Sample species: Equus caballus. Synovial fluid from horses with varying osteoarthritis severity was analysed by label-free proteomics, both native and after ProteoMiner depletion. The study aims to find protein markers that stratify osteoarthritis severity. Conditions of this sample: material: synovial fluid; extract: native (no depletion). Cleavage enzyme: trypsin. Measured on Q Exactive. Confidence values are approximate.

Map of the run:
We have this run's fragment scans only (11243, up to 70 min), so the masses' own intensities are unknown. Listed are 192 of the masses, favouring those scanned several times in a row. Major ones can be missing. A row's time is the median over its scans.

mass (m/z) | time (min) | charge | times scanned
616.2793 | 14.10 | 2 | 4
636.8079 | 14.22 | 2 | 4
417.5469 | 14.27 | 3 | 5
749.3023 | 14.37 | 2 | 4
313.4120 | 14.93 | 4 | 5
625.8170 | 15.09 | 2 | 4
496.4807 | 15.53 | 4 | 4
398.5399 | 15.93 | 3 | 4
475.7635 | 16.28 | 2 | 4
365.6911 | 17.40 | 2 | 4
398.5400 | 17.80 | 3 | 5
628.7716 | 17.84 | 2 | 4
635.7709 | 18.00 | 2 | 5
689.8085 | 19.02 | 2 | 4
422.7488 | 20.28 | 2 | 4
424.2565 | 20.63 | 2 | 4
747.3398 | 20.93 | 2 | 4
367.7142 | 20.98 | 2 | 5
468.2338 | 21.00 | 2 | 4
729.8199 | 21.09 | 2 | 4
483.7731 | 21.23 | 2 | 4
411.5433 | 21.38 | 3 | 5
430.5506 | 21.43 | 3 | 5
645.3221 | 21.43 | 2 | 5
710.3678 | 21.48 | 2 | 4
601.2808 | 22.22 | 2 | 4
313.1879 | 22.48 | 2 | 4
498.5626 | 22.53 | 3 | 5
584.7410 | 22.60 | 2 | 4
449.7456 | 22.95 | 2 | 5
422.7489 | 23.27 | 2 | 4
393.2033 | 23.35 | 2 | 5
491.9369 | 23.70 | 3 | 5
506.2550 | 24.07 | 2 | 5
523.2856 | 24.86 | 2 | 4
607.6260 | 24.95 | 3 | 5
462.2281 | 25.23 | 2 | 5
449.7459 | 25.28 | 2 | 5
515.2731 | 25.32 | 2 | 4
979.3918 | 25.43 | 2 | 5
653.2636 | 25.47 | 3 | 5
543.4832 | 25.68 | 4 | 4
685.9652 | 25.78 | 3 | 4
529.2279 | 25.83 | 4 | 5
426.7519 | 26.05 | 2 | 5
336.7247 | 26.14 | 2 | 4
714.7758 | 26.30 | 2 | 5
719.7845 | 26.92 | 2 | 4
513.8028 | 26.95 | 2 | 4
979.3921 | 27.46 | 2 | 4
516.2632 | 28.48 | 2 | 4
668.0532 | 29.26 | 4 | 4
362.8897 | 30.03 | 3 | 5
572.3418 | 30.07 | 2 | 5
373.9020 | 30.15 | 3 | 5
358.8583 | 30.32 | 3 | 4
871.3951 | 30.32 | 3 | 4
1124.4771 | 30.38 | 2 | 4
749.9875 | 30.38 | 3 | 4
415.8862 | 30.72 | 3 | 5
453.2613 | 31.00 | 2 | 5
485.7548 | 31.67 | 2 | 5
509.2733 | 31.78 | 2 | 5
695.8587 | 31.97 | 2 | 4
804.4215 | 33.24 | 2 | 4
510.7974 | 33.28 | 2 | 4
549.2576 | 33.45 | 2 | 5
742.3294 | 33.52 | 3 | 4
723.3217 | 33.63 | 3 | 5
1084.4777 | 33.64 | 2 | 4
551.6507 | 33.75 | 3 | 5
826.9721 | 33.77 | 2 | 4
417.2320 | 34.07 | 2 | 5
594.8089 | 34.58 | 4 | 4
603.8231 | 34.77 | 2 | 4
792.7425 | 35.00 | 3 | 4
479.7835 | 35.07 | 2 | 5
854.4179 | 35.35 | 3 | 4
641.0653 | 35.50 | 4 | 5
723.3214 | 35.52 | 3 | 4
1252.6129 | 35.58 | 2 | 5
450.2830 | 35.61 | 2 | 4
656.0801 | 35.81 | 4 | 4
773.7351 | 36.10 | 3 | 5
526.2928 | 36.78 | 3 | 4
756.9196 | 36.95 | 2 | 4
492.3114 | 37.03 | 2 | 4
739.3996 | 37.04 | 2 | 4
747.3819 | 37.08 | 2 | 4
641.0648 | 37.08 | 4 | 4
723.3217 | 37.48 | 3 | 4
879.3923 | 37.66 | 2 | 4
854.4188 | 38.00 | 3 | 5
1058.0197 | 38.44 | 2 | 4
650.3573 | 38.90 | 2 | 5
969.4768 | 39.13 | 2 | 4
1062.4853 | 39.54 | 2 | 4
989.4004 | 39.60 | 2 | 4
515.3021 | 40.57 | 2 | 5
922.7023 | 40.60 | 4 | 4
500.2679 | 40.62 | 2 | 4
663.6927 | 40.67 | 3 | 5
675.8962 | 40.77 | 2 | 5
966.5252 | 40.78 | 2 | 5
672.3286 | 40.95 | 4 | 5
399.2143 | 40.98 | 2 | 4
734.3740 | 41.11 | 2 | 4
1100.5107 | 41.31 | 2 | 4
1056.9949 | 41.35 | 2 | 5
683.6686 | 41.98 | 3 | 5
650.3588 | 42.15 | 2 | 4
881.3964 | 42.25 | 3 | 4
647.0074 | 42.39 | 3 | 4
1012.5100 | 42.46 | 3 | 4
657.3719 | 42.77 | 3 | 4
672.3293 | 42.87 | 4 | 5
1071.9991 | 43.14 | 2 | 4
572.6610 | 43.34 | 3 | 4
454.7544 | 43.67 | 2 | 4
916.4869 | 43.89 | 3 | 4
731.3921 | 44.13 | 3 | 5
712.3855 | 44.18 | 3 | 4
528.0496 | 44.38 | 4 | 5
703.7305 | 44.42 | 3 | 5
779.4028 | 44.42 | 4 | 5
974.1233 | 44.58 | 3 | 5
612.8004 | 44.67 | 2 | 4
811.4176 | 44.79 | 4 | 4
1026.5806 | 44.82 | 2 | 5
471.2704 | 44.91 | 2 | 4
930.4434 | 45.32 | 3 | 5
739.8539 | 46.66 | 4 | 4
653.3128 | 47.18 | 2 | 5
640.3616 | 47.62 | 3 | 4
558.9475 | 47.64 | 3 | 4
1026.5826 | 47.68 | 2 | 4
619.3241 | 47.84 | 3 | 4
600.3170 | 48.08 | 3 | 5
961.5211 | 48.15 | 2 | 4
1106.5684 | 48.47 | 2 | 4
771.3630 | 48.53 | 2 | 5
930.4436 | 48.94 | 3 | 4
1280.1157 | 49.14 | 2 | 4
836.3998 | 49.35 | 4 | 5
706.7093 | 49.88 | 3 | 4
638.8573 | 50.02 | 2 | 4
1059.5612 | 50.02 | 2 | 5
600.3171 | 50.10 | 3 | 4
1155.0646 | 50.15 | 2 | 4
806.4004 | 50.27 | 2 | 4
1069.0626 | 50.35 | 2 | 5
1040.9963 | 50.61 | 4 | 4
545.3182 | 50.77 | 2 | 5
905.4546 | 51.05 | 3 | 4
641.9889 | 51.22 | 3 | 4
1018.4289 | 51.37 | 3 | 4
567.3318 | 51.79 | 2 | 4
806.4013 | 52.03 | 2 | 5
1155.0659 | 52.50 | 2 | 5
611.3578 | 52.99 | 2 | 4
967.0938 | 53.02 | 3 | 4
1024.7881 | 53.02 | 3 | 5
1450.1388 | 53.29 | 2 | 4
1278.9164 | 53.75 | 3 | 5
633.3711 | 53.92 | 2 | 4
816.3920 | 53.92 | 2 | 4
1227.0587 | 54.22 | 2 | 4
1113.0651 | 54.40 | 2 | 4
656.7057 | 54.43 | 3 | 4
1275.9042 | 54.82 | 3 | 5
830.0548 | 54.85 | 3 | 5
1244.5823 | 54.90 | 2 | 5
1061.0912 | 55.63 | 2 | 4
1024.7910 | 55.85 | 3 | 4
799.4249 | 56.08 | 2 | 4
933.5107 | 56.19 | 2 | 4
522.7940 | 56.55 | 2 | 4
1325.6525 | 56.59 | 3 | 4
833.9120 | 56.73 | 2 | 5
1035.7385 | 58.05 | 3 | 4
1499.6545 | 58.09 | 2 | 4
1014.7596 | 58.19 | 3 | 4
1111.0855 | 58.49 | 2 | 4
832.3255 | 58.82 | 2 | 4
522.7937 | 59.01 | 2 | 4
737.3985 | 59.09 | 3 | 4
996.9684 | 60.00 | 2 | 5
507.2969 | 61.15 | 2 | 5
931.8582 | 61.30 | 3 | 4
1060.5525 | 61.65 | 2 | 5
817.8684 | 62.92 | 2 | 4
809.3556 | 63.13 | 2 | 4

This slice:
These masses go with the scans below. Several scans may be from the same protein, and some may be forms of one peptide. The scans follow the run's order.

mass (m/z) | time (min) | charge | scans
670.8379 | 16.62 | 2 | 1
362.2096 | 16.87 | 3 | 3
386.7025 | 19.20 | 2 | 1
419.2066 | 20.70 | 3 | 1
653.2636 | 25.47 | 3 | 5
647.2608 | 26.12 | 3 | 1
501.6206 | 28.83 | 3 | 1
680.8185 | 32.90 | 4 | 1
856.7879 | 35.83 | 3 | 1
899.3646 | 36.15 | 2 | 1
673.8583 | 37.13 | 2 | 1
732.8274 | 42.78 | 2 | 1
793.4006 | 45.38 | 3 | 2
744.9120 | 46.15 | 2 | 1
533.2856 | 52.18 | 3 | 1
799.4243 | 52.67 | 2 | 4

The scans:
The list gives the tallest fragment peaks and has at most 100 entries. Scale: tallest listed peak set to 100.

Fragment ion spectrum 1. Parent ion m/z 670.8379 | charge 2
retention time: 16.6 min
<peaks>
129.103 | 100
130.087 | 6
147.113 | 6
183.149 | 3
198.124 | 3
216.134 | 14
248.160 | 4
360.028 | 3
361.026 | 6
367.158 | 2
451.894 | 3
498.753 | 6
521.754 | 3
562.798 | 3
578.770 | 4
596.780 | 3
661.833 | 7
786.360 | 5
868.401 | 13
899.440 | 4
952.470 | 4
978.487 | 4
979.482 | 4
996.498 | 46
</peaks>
Candidate: ESKPLTGEQTTK plus a sodium ion in place of a proton (+21.982 Da), site not determined
How sure: 90%
Protein: Fibronectin (FN1, Q28377)
Peak identities: 129.103 = y1-H2O, 130.087 = y1-NH3, 147.113 = y1, 248.160 = y2, 498.753 = y9^2, 562.798 = y10^2, 661.833 = parent-H2O^2, 786.360 = y7, 899.440 = y8, 978.487 = y9-H2O, 996.498 = y9

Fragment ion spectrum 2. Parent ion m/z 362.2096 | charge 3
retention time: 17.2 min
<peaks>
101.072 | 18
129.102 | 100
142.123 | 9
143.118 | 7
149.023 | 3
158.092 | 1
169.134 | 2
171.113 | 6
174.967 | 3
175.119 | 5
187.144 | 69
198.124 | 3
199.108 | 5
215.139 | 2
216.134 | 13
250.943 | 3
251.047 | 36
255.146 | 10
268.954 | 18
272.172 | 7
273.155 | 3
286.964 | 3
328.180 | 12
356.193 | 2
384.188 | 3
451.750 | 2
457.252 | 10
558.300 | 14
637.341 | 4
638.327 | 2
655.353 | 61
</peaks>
Candidate: TISKPTGQPR
How sure: 99%
Protein: Immunoglobulin heavy constant mu (IGHM, A0A5F5PLA4)
Peak identities: 101.072 = imm Q, 158.092 = y1-NH3, 171.113 = internal PT-CO, 175.119 = y1, 187.144 = a2, 198.124 = internal SK-H2O, 199.108 = internal PT, 215.139 = b2, 216.134 = internal SK, 255.146 = y2-NH3, 272.172 = y2, 328.180 = y6^2, 384.188 = internal PTGQ, 457.252 = y4, 558.300 = y5, 637.341 = y6-H2O, 638.327 = y6-NH3, 655.353 = y6

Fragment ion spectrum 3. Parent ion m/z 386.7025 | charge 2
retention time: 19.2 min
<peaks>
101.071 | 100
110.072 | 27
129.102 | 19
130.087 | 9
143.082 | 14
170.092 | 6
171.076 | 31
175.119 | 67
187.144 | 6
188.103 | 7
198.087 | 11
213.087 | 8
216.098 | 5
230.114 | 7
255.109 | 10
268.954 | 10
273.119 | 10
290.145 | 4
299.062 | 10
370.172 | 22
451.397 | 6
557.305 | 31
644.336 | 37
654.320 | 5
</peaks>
Candidate: QSPGVER
How sure: 70%
Also possible: ASGPGEVR - 10%; another sequence or form - 20%
Protein: Desmin (DES, A0A3Q2H6B4), if the peptide is right
Peak identities (best match): 101.071 = a1, 175.119 = y1, 188.103 = a2, 198.087 = b2-H2O, 216.098 = b2, 370.172 = b4, 557.305 = y5, 644.336 = y6

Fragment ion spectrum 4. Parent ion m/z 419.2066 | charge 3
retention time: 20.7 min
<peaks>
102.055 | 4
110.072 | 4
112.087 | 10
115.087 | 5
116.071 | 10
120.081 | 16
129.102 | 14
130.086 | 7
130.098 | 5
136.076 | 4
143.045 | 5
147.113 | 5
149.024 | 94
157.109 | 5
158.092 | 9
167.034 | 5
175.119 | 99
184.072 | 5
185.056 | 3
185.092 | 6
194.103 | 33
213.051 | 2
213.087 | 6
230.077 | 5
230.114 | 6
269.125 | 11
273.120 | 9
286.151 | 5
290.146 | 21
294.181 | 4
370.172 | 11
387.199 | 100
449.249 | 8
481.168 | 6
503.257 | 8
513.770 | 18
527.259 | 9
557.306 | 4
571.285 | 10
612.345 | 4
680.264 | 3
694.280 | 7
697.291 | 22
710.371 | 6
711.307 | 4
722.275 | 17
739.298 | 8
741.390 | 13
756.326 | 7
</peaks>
Candidate: unknown

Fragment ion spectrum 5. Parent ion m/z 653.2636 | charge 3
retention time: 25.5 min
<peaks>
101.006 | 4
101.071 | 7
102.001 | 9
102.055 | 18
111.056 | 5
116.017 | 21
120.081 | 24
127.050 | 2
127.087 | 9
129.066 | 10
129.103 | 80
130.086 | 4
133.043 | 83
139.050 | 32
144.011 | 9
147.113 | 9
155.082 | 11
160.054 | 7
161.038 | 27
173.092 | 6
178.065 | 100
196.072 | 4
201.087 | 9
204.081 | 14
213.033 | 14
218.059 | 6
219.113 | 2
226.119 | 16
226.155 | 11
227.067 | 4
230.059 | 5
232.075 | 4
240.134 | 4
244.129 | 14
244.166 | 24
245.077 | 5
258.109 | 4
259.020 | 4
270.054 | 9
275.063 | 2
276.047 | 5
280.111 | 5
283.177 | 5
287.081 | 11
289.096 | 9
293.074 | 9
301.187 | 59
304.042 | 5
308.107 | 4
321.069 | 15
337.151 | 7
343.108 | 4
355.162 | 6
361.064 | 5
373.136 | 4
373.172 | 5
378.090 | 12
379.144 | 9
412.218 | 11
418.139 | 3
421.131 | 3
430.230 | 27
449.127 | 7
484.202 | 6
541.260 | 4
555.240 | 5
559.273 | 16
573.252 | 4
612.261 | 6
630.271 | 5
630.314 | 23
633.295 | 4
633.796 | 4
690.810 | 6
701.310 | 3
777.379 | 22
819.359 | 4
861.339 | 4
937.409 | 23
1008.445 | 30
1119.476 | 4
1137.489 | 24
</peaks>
Candidate: C[Carbamidomethyl]C[Carbamidomethyl]GAEDKEAC[Carbamidomethyl]FAEEGPK
How sure: 99%
Protein: a variant or close relative of Albumin (ALB, P35747)
Peak identities: 101.071 = internal GA-CO, 102.055 = imm E, 120.081 = imm F, 127.087 = internal GP-CO, 129.066 = internal GA, 129.103 = y1-H2O, 130.086 = y1-NH3, 133.043 = a1, 147.113 = y1, 155.082 = internal GP, 173.092 = internal AE-CO, 201.087 = internal AE, 204.081 = internal AC[Carbamidomethyl]-CO, 218.059 = internal C[Carbamidomethyl]G, 219.113 = internal FA, 226.155 = y2-H2O, 227.067 = internal ED-H2O, 232.075 = internal AC[Carbamidomethyl], 244.129 = internal DK, 244.166 = y2, 245.077 = internal ED, 258.109 = internal GAE, 280.111 = internal C[Carbamidomethyl]F-CO, 283.177 = y3-H2O, 289.096 = internal C[Carbamidomethyl]GA, 293.074 = a2, 301.187 = y3, 308.107 = internal C[Carbamidomethyl]F, 321.069 = b2, 355.162 = internal EDK-H2O, 373.136 = internal GAED, 373.172 = internal EDK, 378.090 = b3, 379.144 = internal AC[Carbamidomethyl]F, 412.218 = y4-H2O, 418.139 = internal C[Carbamidomethyl]GAE, 421.131 = a4, 430.230 = y4, 449.127 = b4, 541.260 = y5-H2O, 559.273 = y5, 630.314 = y6, 633.295 = y11^2, 633.796 = y11^2 iso1, 690.810 = y12^2, 777.379 = y7, 819.359 = y15^2, 937.409 = y8, 1008.445 = y9, 1119.476 = y10-H2O, 1137.489 = y10

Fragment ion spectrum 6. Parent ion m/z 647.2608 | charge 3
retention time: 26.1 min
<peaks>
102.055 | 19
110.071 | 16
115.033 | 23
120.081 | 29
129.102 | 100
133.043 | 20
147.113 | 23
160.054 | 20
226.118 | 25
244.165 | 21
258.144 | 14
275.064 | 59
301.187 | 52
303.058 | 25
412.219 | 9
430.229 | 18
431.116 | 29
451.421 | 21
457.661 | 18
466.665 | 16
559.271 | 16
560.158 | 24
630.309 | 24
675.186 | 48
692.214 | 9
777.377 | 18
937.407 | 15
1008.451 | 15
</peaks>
Candidate: C[Carbamidomethyl]C[Carbamidomethyl]GAED[Dehydrated]KEAC[Carbamidomethyl]FAEEGPK
How sure: 40%
Also possible: C[Carbamidomethyl]C[Carbamidomethyl]GAE[Dehydrated]DKEAC[Carbamidomethyl]FAEEGPK - 30%; C[Carbamidomethyl]C[Carbamidomethyl]GAEDKE[Dehydrated]AC[Carbamidomethyl]FAEEGPK - 15%; another sequence or form - 15%
Protein: a variant or close relative of Albumin (ALB, P35747)
Peak identities (best match): 102.055 = imm E, 120.081 = imm F, 129.102 = y1-H2O, 133.043 = a1, 147.113 = y1, 226.118 = internal D[Dehydrated]K, 244.165 = y2, 258.144 = internal KE, 301.187 = y3, 303.058 = b2-H2O, 412.219 = y4-H2O, 430.229 = y4, 431.116 = b4-H2O, 457.661 = b8-H2O^2, 466.665 = b8^2, 559.271 = y5, 560.158 = b5-H2O, 630.309 = y6, 675.186 = b6, 777.377 = y7, 937.407 = y8, 1008.451 = y9

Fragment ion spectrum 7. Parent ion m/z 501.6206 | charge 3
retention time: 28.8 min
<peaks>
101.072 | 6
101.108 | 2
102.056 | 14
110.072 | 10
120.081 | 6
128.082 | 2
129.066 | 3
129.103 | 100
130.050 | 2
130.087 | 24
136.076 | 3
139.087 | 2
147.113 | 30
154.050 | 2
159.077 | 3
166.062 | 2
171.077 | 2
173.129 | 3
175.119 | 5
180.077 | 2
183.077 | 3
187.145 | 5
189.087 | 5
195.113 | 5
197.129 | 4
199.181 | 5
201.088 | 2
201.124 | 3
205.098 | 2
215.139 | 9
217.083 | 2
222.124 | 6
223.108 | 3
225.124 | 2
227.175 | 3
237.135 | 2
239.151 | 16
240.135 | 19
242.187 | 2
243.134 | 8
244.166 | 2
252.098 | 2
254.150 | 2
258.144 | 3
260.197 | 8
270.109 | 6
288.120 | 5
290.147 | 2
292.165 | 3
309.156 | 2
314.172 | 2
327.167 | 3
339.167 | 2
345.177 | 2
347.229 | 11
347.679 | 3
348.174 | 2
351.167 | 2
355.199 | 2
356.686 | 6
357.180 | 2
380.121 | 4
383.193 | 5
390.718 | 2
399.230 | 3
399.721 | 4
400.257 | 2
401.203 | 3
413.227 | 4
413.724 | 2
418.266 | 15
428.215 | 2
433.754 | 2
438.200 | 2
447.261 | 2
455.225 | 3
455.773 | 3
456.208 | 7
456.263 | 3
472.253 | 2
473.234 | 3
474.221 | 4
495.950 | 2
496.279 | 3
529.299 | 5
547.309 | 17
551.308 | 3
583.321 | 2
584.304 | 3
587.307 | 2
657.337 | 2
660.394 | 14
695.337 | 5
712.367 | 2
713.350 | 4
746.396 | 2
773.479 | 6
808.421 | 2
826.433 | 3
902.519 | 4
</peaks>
Candidate: QKSEKELLEASLK
How sure: 99%
Protein: Carboxylic ester hydrolase (LOC100050685, A0A9L0SFT5)
Peak identities: 101.072 = a1, 101.108 = imm K, 102.056 = imm E, 129.103 = y1-H2O, 130.087 = y1-NH3, 147.113 = y1, 159.077 = internal AS, 183.077 = internal EA-H2O, 189.087 = internal SE-CO, 199.181 = internal LL-CO, 201.088 = internal EA, 201.124 = y4-NH3^2, 215.139 = internal EL-CO, 217.083 = internal SE, 225.124 = internal EL-H2O, 227.175 = internal LL, 239.151 = b2-H2O, 240.135 = b2-NH3, 242.187 = y2-H2O, 243.134 = internal EL, 258.144 = internal EK, 260.197 = y2, 270.109 = internal EAS-H2O, 288.120 = internal EAS, 292.165 = b5-H2O^2, 314.172 = internal LEA, 327.167 = b3-NH3, 345.177 = internal KSE, 347.229 = y3, 356.686 = b6-H2O^2, 357.180 = b6-NH3^2, 400.257 = y4-H2O, 401.203 = internal LEAS, 413.227 = b7-H2O^2, 413.724 = b7-NH3^2, 418.266 = y4, 455.225 = b4-H2O, 456.208 = b4-NH3, 473.234 = b4, 474.221 = internal SEKE, 495.950 = parent-NH3^3, 496.279 = parent-NH3^3 iso1, 529.299 = y5-H2O, 547.309 = y5, 583.321 = b5-H2O, 584.304 = b5-NH3, 660.394 = y6, 712.367 = b6-H2O, 713.350 = b6-NH3, 773.479 = y7, 826.433 = b7-NH3, 902.519 = y8

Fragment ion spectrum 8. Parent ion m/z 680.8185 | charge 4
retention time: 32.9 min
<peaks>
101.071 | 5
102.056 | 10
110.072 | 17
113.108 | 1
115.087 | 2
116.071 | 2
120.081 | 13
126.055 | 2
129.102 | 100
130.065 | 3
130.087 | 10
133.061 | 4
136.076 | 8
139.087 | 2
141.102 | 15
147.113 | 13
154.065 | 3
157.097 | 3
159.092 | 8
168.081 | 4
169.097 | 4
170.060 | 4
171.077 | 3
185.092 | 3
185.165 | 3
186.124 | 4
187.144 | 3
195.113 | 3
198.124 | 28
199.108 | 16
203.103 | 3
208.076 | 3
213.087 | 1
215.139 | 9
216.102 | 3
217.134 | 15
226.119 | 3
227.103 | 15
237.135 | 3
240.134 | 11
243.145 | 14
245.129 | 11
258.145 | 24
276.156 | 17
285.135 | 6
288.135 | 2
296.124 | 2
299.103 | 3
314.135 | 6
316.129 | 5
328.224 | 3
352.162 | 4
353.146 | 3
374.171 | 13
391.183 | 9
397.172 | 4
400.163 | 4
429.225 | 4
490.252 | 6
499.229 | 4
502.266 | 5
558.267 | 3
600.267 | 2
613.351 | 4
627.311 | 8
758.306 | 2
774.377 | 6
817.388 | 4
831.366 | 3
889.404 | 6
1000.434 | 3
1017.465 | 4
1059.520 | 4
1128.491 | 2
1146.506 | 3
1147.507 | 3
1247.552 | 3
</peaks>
Candidate: [Carbamidomethyl]-GKWEKPFEPESTTEQDFHVDEK
How sure: 60%
Also possible: GK[Carbamidomethyl]WEKPFEPESTTEQDFHVDEK - 10%; another sequence or form - 30%
Protein: Serpin family A member 1 (SERPINA1, A0A5F5PRE7), if the peptide is right
Peak identities (best match): 101.071 = imm Q, 102.056 = imm E, 110.072 = imm H, 120.081 = imm F, 129.102 = y1-H2O, 130.087 = y1-NH3, 147.113 = y1, 159.092 = imm W, 226.119 = b2-NH3, 243.145 = b2, 258.145 = y2-H2O, 276.156 = y2, 296.124 = internal PES-H2O, 314.135 = internal PES, 352.162 = internal HVD, 374.171 = internal PFE, 391.183 = y3, 400.163 = internal DFH, 429.225 = b3, 490.252 = y4, 499.229 = internal DFHV, 502.266 = internal EKPF, 558.267 = b4, 600.267 = internal PFEPE, 627.311 = y5, 774.377 = y6, 831.366 = y14^2, 889.404 = y7, 1000.434 = y8-NH3, 1017.465 = y8, 1059.520 = b8, 1128.491 = y9-H2O, 1146.506 = y9, 1147.507 = y9 iso1, 1247.552 = y10

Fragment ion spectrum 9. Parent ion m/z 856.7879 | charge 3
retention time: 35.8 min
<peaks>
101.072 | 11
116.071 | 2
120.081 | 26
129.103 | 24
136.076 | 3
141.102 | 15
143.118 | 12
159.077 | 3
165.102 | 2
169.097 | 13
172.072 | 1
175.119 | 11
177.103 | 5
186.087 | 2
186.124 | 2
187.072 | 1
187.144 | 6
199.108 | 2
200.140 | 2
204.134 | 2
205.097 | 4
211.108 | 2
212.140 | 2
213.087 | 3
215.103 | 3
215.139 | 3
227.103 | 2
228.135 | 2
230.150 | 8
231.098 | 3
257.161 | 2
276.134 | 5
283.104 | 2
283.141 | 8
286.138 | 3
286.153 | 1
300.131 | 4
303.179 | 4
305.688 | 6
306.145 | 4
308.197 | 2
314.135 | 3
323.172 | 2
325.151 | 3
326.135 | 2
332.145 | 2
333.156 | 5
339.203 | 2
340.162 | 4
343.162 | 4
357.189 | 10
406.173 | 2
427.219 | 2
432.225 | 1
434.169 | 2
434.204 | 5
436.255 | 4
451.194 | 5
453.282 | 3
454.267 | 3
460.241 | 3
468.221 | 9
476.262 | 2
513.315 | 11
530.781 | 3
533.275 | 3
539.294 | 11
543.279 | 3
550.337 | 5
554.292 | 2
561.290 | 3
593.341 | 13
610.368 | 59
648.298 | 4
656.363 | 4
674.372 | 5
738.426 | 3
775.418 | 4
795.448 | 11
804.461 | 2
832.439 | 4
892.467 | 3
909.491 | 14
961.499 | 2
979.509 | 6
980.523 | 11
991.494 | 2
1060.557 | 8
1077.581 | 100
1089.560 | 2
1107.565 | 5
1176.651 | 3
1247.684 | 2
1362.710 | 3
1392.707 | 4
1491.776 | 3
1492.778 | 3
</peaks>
Candidate: TKTETITGFQVDAVPANGQPPIQR
How sure: 99%
Protein: Fibronectin (FN1, Q28377)
Peak identities: 101.072 = imm Q, 120.081 = imm F, 141.102 = internal PA-CO, 159.077 = internal TG, 169.097 = internal PA, 172.072 = internal NG, 175.119 = y1, 177.103 = internal GF-CO, 186.087 = internal AN, 187.072 = internal DA, 187.144 = internal TI-CO, 200.140 = internal QV-CO, 205.097 = internal GF, 212.140 = b2-H2O, 213.087 = internal TE-H2O, 215.103 = internal VD, 215.139 = internal TI, 228.135 = internal QV, 230.150 = b2, 231.098 = internal TE, 257.161 = y4^2, 276.134 = internal FQ, 283.141 = internal PAN, 286.138 = internal VDA, 286.153 = y2-NH3, 300.131 = internal NGQ, 303.179 = y2, 305.688 = y5^2, 306.145 = internal TGF, 308.197 = internal PPI, 314.135 = internal TET-H2O, 323.172 = internal QPP, 332.145 = internal TET, 333.156 = internal GFQ, 339.203 = internal PIQ, 340.162 = internal PANG, 343.162 = internal QVD, 432.225 = internal GFQV, 434.204 = internal TGFQ, 436.255 = internal QPPI, 460.241 = b4, 468.221 = internal PANGQ, 513.315 = y4, 530.781 = y10-NH3^2, 539.294 = y10^2, 543.279 = b5-H2O, 554.292 = b10^2, 561.290 = b5, 593.341 = y5-NH3, 610.368 = y5, 656.363 = b6-H2O, 674.372 = b6, 738.426 = y6, 775.418 = b7, 795.448 = y7, 832.439 = b8, 892.467 = y8-NH3, 909.491 = y8, 961.499 = b9-H2O, 979.509 = b9, 980.523 = y9, 1060.557 = y10-NH3, 1077.581 = y10, 1089.560 = b10-H2O, 1107.565 = b10, 1176.651 = y11, 1247.684 = y12, 1362.710 = y13, 1392.707 = b13, 1491.776 = b14, 1492.778 = b14 iso1

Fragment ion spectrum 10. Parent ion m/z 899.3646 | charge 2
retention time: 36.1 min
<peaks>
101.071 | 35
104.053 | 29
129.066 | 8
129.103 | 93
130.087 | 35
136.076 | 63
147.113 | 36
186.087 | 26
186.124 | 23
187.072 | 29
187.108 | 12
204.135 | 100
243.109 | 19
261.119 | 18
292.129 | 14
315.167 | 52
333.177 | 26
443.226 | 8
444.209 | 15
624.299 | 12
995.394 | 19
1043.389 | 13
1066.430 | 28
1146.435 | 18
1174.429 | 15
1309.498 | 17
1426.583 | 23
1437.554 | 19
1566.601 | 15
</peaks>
Candidate: no confident match

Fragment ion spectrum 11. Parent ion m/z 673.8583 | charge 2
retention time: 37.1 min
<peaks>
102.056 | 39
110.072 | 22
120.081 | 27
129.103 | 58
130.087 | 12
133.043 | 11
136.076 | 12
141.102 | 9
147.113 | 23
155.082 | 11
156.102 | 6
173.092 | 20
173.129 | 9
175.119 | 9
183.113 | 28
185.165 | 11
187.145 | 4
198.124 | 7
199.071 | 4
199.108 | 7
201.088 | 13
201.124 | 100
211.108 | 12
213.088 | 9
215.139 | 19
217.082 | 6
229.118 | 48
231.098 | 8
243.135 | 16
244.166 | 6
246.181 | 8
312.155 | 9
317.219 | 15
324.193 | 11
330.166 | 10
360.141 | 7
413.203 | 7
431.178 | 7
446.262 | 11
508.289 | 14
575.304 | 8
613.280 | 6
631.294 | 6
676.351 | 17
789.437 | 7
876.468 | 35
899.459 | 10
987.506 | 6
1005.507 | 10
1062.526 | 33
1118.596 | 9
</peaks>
Candidate: EVLESLTEEAVK
How sure: 99%
Protein: Alpha-2-macroglobulin (A2M, F6RI47)
Peak identities: 102.056 = a1, 129.103 = y1-H2O, 130.087 = y1-NH3, 147.113 = y1, 173.092 = internal EA-CO, 187.145 = internal LT-CO, 199.071 = internal ES-H2O, 201.088 = internal EA, 201.124 = a2, 211.108 = b2-H2O, 213.088 = internal TE-H2O, 215.139 = internal LT, 217.082 = internal ES, 229.118 = b2, 231.098 = internal TE, 243.135 = internal LE, 246.181 = y2, 317.219 = y3, 324.193 = b3-H2O, 330.166 = y6-NH3^2, 360.141 = internal TEE, 431.178 = internal TEEA, 446.262 = y4, 575.304 = y5, 676.351 = y6, 789.437 = y7, 876.468 = y8, 987.506 = y9-H2O, 1005.507 = y9, 1118.596 = y10

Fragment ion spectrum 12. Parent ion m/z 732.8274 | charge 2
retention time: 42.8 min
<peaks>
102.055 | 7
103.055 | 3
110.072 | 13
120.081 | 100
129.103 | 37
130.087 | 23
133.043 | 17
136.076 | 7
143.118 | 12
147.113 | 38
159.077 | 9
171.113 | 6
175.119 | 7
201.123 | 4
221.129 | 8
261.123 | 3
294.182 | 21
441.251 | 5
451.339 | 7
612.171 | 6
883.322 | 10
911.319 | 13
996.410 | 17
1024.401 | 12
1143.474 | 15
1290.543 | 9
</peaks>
Candidate: GEC[Carbamidomethyl]QDEGILFFK, carrying a sodium ion in place of a proton (+21.982 Da) at an undetermined site
How sure: 40%
Also possible: another sequence or form - 60%
Protein: Hemopexin (HPX, F6X1I8), if the peptide is right
Peak identities: 102.055 = imm E, 120.081 = imm F, 129.103 = y1-H2O, 130.087 = y1-NH3, 133.043 = imm C(cam), 143.118 = internal GI-CO, 147.113 = y1, 171.113 = internal GI, 294.182 = y2, 441.251 = y3, 612.171 = b5, 883.322 = a8, 911.319 = b8, 996.410 = a9, 1024.401 = b9

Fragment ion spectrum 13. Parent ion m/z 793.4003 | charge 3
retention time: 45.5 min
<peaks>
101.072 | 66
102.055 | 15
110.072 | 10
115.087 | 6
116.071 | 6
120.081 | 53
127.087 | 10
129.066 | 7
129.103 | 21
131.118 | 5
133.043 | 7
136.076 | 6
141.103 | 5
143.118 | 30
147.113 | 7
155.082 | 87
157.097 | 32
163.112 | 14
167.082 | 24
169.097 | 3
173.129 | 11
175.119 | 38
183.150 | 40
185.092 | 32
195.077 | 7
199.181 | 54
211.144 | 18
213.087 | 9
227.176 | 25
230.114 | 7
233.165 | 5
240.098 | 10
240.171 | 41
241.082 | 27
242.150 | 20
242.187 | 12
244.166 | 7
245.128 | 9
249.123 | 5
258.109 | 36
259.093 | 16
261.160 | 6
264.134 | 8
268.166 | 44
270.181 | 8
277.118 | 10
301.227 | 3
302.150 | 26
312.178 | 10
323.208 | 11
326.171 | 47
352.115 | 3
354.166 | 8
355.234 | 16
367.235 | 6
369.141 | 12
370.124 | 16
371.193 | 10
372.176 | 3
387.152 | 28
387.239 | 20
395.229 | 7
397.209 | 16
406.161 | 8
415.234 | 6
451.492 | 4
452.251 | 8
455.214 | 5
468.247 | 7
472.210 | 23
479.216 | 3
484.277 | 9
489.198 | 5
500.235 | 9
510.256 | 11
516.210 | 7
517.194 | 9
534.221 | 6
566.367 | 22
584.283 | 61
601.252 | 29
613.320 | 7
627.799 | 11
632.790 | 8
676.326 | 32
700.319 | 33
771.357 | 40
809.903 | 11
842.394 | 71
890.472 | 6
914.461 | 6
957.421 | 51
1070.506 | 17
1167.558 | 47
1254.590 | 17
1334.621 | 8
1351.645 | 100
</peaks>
Candidate: LLQEEFPGIPSPLDAAVEC[Carbamidomethyl]HR
How sure: 99%
Protein: Hemopexin (HPX, F6X1I8)
Peak identities: 101.072 = imm Q, 102.055 = imm E, 110.072 = imm H, 120.081 = imm F, 127.087 = internal PG-CO, 133.043 = imm C(cam), 155.082 = internal PG, 157.097 = internal PS-CO, 167.082 = internal PS-H2O, 175.119 = y1, 183.150 = internal IP-CO, 185.092 = internal PS, 199.181 = a2, 211.144 = internal IP, 227.176 = b2, 230.114 = internal QE-CO, 240.098 = internal QE-H2O, 241.082 = internal EE-H2O, 242.150 = internal LQ, 245.128 = internal FP, 249.123 = internal EF-CO, 258.109 = internal QE, 259.093 = internal EE, 268.166 = internal PGI, 277.118 = internal EF, 302.150 = internal FPG, 312.178 = y2, 326.171 = internal PLD, 355.234 = b3, 369.141 = internal QEE-H2O, 371.193 = internal LQE, 387.152 = internal QEE, 395.229 = internal IPSP, 397.209 = internal PLDA, 406.161 = internal EEF, 415.234 = internal FPGI, 452.251 = internal PGIPS, 468.247 = internal PLDAA, 472.210 = y3, 479.216 = y8^2, 484.277 = b4, 500.235 = internal LQEE, 510.256 = internal PSPLD, 534.221 = internal QEEF, 584.283 = y10^2, 601.252 = y4, 613.320 = b5, 627.799 = y11^2, 676.326 = y12^2, 700.319 = y5, 771.357 = y6, 809.903 = y15^2, 842.394 = y7, 914.461 = b8, 957.421 = y8, 1070.506 = y9, 1167.558 = y10, 1254.590 = y11, 1334.621 = y12-NH3, 1351.645 = y12

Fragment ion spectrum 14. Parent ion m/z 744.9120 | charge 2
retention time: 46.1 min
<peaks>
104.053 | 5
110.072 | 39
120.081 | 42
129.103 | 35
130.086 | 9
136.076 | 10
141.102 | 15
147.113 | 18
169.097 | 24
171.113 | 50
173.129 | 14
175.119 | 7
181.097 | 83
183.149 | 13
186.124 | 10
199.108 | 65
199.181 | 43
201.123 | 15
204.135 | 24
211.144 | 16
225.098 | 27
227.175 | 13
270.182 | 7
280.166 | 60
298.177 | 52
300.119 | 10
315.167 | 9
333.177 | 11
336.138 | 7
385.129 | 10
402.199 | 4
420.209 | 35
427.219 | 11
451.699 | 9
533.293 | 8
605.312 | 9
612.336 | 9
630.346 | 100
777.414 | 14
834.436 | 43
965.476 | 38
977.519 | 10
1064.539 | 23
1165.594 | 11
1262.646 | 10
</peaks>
Candidate: ILPTVMGFPLSEGK
How sure: 99%
Protein: Carboxylic ester hydrolase (LOC100050685, A0A9L0SFT5)
Peak identities: 104.053 = imm M, 120.081 = imm F, 129.103 = y1-H2O, 130.086 = y1-NH3, 147.113 = y1, 171.113 = internal PT-CO, 173.129 = internal TV-CO, 181.097 = internal PT-H2O, 183.149 = internal LP-CO, 186.124 = y2-H2O, 199.108 = internal PT, 199.181 = a2, 201.123 = internal TV, 204.135 = y2, 211.144 = internal LP, 227.175 = b2, 280.166 = internal PTV-H2O, 298.177 = internal PTV, 315.167 = y3-H2O, 333.177 = y3, 336.138 = internal MGF, 402.199 = y4-H2O, 420.209 = y4, 427.219 = internal PLSE, 533.293 = y5, 612.336 = y6-H2O, 630.346 = y6, 777.414 = y7, 834.436 = y8, 965.476 = y9, 1064.539 = y10, 1165.594 = y11, 1262.646 = y12

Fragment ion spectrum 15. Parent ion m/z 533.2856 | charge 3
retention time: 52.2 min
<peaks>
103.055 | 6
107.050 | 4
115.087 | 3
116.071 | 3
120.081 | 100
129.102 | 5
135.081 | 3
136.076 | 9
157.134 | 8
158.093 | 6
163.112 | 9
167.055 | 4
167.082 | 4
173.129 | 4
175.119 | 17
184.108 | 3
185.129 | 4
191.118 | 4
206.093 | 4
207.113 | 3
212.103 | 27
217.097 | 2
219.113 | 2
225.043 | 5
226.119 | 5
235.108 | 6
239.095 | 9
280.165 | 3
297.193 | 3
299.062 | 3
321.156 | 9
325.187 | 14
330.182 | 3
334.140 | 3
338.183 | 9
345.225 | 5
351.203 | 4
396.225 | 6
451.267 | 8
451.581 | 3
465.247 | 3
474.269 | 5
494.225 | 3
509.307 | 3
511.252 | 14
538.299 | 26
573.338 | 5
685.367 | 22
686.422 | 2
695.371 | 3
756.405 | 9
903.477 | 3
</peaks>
Candidate: IAPNLADFAFSLYR
How sure: 99%
Protein: Serpin family A member 1 (SERPINA1, A0A5F5PRE7)
Peak identities: 120.081 = imm F, 136.076 = imm Y, 157.134 = a2, 158.093 = y1-NH3, 175.119 = y1, 184.108 = internal PN-CO, 185.129 = b2, 191.118 = internal FA-CO, 207.113 = internal FS-CO, 212.103 = internal PN, 217.097 = internal FS-H2O, 219.113 = internal FA, 235.108 = internal FS, 321.156 = y2-NH3, 325.187 = internal PNL, 334.140 = internal ADF, 338.183 = y2, 396.225 = b4, 451.267 = y3, 509.307 = b5, 511.252 = internal FSLY, 538.299 = y4, 685.367 = y5, 695.371 = b7, 756.405 = y6, 903.477 = y7
Probably co-isolated: KAPQVSTPTLVEIGR, 3+, precursor 532.64. Ions: 297.193 = b3, 345.225 = y3, 474.269 = y4, 573.338 = y5, 686.422 = y6

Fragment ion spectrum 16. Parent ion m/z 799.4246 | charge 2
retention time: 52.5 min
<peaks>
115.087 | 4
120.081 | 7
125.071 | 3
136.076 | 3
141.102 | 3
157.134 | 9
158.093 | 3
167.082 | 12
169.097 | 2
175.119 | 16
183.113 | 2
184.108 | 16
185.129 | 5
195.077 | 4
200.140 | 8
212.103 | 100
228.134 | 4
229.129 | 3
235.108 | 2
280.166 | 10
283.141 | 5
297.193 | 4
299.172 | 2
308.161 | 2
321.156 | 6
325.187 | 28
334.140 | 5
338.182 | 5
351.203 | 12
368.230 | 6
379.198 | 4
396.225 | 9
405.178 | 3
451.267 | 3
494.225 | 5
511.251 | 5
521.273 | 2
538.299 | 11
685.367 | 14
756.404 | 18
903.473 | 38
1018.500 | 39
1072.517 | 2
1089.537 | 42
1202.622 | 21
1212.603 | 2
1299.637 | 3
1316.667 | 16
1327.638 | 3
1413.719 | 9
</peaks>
Same neutral mass as scan 15, in a different charge state and at about the same time. Shared peaks include scan 15's b4, y1, y2, y3, y4, y5, y6 and y7.
Candidate: IAPNLADFAFSLYR
How sure: 99%
Protein: Serpin family A member 1 (SERPINA1, A0A5F5PRE7)
Peak identities: 120.081 = imm F, 136.076 = imm Y, 141.102 = internal AP-CO, 157.134 = a2, 158.093 = y1-NH3, 169.097 = internal AP, 175.119 = y1, 184.108 = internal PN-CO, 185.129 = b2, 200.140 = internal NL-CO, 212.103 = internal PN, 228.134 = internal NL, 235.108 = internal FS, 283.141 = internal APN, 299.172 = internal NLA, 321.156 = y2-NH3, 325.187 = internal PNL, 334.140 = internal ADF, 338.182 = y2, 368.230 = a4, 379.198 = b4-NH3, 396.225 = b4, 405.178 = internal ADFA, 451.267 = y3, 511.251 = internal PNLAD, 521.273 = y4-NH3, 538.299 = y4, 685.367 = y5, 756.404 = y6, 903.473 = y7, 1018.500 = y8, 1072.517 = y9-NH3, 1089.537 = y9, 1202.622 = y10, 1299.637 = y11-NH3, 1316.667 = y11, 1413.719 = y12

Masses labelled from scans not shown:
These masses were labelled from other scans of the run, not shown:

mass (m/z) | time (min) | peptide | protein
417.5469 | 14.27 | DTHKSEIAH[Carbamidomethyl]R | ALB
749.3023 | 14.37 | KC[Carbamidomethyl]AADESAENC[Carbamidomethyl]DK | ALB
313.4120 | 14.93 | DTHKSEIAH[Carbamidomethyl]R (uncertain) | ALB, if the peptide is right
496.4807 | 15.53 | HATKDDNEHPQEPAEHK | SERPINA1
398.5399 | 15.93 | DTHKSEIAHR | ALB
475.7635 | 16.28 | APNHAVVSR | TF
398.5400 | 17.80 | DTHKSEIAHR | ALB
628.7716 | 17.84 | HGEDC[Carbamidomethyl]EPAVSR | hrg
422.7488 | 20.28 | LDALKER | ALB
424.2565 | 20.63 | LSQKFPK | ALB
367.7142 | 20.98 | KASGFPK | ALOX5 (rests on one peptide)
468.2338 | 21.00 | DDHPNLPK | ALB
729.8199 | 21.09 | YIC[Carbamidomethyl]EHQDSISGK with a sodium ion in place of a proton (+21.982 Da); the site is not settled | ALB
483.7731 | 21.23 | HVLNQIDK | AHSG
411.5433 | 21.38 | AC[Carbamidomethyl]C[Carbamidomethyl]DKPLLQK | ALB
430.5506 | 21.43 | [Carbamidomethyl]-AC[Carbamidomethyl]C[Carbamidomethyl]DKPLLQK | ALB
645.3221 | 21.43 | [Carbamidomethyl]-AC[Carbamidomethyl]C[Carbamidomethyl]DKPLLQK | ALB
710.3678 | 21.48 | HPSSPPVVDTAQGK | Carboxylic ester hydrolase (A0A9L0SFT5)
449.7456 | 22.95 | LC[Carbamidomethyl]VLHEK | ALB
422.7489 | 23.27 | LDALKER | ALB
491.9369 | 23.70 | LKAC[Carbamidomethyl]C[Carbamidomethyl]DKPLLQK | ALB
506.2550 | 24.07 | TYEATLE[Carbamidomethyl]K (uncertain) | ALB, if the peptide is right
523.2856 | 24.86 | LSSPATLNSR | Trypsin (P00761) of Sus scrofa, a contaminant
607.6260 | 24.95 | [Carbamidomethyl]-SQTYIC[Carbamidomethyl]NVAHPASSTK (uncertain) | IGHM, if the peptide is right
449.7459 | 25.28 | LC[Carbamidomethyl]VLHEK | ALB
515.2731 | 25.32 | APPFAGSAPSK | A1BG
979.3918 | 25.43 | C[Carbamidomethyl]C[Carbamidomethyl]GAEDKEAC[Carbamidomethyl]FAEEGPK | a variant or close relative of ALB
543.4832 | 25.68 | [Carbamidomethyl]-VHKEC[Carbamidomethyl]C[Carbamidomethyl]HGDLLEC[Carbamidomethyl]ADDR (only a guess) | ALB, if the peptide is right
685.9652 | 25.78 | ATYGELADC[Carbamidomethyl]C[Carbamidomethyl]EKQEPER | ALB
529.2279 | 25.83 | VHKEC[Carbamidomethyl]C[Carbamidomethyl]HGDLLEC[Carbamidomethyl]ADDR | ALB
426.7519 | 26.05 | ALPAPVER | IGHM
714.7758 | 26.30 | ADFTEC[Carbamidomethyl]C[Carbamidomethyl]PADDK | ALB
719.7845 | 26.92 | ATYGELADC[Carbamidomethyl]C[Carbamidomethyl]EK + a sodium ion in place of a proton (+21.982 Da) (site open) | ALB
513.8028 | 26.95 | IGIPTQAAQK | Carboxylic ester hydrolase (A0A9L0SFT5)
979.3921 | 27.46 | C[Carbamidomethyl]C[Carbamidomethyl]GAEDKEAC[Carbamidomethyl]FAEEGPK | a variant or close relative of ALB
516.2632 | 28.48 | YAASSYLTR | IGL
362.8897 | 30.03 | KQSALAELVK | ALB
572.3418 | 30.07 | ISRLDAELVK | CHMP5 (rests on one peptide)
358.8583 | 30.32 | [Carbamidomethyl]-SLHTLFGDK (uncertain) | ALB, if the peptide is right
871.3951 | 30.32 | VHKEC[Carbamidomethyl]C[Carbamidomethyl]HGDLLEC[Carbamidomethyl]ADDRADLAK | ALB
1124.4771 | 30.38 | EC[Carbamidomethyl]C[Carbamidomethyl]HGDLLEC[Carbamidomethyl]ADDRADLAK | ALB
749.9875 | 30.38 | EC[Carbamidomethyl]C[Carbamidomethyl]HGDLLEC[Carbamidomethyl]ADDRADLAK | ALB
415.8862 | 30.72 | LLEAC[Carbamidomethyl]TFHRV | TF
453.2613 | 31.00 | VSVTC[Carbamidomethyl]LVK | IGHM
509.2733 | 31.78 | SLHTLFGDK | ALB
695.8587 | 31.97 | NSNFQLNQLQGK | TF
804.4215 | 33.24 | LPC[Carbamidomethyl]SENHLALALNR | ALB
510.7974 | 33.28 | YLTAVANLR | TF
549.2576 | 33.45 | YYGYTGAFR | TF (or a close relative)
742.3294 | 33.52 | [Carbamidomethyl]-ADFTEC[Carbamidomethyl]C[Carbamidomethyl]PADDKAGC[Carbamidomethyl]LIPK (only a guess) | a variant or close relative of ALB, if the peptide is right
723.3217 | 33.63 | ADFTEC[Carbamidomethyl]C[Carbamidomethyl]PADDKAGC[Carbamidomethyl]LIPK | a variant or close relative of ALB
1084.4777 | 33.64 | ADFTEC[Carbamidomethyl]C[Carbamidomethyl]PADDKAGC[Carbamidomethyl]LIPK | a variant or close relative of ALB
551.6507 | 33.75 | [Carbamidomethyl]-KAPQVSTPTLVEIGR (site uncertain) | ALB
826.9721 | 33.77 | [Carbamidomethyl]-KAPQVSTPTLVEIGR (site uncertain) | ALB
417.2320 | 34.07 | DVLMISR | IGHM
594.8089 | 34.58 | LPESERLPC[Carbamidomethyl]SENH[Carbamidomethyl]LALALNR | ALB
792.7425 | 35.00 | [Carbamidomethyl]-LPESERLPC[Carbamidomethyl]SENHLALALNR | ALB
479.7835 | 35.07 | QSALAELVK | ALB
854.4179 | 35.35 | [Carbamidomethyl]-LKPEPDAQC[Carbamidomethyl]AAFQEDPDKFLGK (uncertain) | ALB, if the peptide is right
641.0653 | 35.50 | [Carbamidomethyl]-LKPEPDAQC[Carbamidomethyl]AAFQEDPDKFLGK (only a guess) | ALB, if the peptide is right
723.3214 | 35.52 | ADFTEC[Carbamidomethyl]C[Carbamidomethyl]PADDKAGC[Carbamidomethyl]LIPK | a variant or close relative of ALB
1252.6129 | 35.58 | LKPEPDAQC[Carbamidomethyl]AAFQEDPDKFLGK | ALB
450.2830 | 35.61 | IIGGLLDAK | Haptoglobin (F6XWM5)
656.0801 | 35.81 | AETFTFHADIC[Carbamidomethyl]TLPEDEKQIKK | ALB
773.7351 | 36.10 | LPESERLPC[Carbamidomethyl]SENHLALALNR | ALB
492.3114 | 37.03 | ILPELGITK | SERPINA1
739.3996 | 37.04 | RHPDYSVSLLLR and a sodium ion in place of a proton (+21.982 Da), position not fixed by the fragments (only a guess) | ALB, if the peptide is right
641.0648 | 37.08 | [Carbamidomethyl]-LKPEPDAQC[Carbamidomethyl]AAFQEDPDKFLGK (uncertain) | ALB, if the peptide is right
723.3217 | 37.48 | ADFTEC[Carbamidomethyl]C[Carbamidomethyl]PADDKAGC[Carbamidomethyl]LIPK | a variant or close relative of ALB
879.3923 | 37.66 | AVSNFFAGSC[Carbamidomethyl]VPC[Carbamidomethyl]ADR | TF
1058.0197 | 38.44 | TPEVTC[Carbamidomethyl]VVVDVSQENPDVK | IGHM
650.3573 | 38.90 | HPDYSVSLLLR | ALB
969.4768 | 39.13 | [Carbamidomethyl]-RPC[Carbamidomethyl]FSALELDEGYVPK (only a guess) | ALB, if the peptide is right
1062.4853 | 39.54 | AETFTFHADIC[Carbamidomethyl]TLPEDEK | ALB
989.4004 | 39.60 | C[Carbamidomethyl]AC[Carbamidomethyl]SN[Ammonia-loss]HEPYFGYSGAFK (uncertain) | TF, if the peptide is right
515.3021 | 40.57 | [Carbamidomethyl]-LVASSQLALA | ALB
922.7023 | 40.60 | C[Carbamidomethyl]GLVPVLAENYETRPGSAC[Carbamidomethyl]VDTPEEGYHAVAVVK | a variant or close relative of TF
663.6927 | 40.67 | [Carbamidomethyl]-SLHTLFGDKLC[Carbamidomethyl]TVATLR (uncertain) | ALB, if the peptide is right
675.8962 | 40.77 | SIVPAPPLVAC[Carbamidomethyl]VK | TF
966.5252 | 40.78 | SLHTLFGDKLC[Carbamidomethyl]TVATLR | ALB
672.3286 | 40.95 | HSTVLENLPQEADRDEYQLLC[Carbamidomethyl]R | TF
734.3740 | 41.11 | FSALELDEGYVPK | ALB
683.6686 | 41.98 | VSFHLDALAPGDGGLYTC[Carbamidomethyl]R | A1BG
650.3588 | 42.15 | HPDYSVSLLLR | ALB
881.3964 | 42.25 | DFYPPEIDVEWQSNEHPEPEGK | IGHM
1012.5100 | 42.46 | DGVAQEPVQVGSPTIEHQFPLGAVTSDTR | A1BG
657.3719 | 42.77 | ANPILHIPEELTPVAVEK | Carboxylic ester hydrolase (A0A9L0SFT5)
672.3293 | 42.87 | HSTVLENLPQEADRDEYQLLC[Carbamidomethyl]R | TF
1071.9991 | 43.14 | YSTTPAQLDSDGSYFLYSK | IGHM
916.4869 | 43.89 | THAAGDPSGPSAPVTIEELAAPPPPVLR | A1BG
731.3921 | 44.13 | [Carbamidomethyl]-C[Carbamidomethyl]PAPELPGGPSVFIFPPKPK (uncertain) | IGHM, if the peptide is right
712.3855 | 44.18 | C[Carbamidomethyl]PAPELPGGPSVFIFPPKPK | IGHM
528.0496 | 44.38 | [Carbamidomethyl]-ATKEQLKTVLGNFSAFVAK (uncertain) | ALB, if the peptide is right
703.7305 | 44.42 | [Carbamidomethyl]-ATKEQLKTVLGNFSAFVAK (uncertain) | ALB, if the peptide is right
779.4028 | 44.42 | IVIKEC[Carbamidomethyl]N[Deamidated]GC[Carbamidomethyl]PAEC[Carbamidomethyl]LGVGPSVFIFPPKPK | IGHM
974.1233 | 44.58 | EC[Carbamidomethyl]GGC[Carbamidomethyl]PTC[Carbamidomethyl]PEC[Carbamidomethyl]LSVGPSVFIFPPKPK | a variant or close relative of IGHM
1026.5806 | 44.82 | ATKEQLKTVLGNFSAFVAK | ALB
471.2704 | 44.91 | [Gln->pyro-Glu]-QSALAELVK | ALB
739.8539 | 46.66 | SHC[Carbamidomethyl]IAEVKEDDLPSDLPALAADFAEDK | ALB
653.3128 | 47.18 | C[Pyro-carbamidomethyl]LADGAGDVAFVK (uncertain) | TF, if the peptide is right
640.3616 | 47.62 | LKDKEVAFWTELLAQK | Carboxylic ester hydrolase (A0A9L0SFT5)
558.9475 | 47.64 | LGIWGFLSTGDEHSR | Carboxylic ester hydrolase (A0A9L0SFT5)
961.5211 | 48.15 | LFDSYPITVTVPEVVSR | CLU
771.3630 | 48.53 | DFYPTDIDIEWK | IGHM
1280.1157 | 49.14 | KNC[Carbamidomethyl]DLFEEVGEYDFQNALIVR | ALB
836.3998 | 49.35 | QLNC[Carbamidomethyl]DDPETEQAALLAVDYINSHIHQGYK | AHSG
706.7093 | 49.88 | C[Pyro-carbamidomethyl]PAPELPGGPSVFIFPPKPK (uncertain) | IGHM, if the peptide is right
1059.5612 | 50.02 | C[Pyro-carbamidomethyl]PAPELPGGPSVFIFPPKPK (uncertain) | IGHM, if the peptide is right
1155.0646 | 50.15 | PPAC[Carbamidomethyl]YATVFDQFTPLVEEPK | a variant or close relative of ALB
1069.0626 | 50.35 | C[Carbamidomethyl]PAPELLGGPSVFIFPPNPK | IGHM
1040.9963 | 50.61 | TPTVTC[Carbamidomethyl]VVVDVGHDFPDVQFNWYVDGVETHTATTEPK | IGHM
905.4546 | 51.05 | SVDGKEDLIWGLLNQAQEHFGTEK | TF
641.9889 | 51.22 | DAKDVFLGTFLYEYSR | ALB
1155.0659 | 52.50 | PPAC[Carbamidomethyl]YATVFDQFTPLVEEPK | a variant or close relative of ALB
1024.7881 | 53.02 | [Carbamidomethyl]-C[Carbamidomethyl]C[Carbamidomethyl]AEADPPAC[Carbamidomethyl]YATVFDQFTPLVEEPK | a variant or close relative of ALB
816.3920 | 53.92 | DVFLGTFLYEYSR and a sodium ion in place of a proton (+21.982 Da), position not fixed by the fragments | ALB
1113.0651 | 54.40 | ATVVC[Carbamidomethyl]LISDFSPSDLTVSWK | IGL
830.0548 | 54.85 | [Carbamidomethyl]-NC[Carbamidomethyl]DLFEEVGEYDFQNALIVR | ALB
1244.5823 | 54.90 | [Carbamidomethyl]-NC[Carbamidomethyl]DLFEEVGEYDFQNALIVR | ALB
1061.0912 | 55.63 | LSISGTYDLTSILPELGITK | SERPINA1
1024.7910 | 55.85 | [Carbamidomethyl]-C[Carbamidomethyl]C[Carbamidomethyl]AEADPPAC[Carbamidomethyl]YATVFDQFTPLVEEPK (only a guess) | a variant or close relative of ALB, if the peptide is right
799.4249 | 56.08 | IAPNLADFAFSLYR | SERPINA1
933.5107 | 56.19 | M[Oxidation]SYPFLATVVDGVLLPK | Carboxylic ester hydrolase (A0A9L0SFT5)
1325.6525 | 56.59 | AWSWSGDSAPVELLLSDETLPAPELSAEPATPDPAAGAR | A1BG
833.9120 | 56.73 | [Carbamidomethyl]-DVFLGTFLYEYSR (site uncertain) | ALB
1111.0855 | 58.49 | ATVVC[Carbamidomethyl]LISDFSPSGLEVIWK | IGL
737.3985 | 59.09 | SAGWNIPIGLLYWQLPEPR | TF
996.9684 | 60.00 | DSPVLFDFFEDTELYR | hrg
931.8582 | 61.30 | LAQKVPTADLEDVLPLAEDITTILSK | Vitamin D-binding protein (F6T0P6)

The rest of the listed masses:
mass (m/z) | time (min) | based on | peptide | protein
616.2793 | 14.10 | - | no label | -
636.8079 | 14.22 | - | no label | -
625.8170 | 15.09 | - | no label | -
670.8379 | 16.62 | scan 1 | ESKPLTGEQTTK with a sodium ion in place of a proton (+21.982 Da); the site is not settled | FN1
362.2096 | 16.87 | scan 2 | TISKPTGQPR | IGHM
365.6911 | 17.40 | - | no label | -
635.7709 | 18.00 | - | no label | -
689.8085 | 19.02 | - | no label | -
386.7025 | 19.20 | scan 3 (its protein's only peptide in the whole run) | QSPGVER (uncertain) | DES, if the peptide is right (rests on one peptide)
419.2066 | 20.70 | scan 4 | no label | -
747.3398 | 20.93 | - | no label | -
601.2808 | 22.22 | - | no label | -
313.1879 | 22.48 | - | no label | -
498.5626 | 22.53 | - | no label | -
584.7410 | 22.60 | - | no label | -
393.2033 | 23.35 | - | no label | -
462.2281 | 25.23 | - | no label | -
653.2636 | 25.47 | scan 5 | C[Carbamidomethyl]C[Carbamidomethyl]GAEDKEAC[Carbamidomethyl]FAEEGPK | a variant or close relative of ALB
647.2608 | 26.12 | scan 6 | C[Carbamidomethyl]C[Carbamidomethyl]GAED[Dehydrated]KEAC[Carbamidomethyl]FAEEGPK (site uncertain) | a variant or close relative of ALB
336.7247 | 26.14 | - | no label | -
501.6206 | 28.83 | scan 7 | QKSEKELLEASLK | Carboxylic ester hydrolase (A0A9L0SFT5)
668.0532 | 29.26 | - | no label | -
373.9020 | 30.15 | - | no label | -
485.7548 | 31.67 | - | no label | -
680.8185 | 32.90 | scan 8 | [Carbamidomethyl]-GKWEKPFEPESTTEQDFHVDEK (uncertain) | SERPINA1, if the peptide is right
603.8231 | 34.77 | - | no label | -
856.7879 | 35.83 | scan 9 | TKTETITGFQVDAVPANGQPPIQR | FN1
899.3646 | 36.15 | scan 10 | no label | -
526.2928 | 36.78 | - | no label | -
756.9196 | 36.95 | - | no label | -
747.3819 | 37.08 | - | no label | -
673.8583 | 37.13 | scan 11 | EVLESLTEEAVK | A2M
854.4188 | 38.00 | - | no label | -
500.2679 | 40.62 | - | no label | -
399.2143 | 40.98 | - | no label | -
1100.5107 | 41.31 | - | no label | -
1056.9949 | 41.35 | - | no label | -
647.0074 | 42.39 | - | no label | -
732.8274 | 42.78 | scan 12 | GEC[Carbamidomethyl]QDEGILFFK + a sodium ion in place of a proton (+21.982 Da) (site open) (only a guess) | HPX, if the peptide is right
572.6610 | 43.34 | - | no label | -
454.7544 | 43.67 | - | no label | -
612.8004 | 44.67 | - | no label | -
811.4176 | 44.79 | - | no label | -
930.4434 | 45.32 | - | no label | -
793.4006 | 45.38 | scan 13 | LLQEEFPGIPSPLDAAVEC[Carbamidomethyl]HR | HPX
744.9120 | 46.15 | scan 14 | ILPTVMGFPLSEGK | Carboxylic ester hydrolase (A0A9L0SFT5)
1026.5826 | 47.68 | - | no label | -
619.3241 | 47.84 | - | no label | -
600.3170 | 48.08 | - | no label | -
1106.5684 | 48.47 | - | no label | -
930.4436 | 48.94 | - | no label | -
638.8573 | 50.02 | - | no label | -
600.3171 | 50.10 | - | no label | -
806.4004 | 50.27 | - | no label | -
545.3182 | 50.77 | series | likely an ethoxylated polymer, one of a series 44.026 Da apart in neutral mass | -
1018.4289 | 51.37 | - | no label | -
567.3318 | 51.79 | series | likely an ethoxylated polymer, one of a series 44.026 Da apart in neutral mass | -
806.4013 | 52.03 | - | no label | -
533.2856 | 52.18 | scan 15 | IAPNLADFAFSLYR | SERPINA1
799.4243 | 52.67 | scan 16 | IAPNLADFAFSLYR | SERPINA1
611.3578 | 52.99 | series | likely an ethoxylated polymer, one of a series 44.026 Da apart in neutral mass | -
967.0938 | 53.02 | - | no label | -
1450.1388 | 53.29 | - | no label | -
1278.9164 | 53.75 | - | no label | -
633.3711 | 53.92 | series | likely an ethoxylated polymer, one of a series 44.026 Da apart in neutral mass | -
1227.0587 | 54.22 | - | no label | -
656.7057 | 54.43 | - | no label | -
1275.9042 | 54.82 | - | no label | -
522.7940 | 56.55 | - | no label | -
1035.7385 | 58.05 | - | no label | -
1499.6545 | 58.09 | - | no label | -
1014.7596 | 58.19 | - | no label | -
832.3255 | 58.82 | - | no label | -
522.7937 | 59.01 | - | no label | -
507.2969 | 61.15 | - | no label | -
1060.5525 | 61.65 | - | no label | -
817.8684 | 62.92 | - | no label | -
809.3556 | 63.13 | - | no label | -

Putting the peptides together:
- Scans 1 and 9: 2 peptides of Fibronectin (FN1, Q28377). These scans cover residues 985-996 and 1927-1950 of its 2477 residues.
- Scans 7 and 14: 2 peptides of Carboxylic ester hydrolase (LOC100050685, A0A9L0SFT5). These scans cover residues 288-300 and 345-358 of its 550 residues.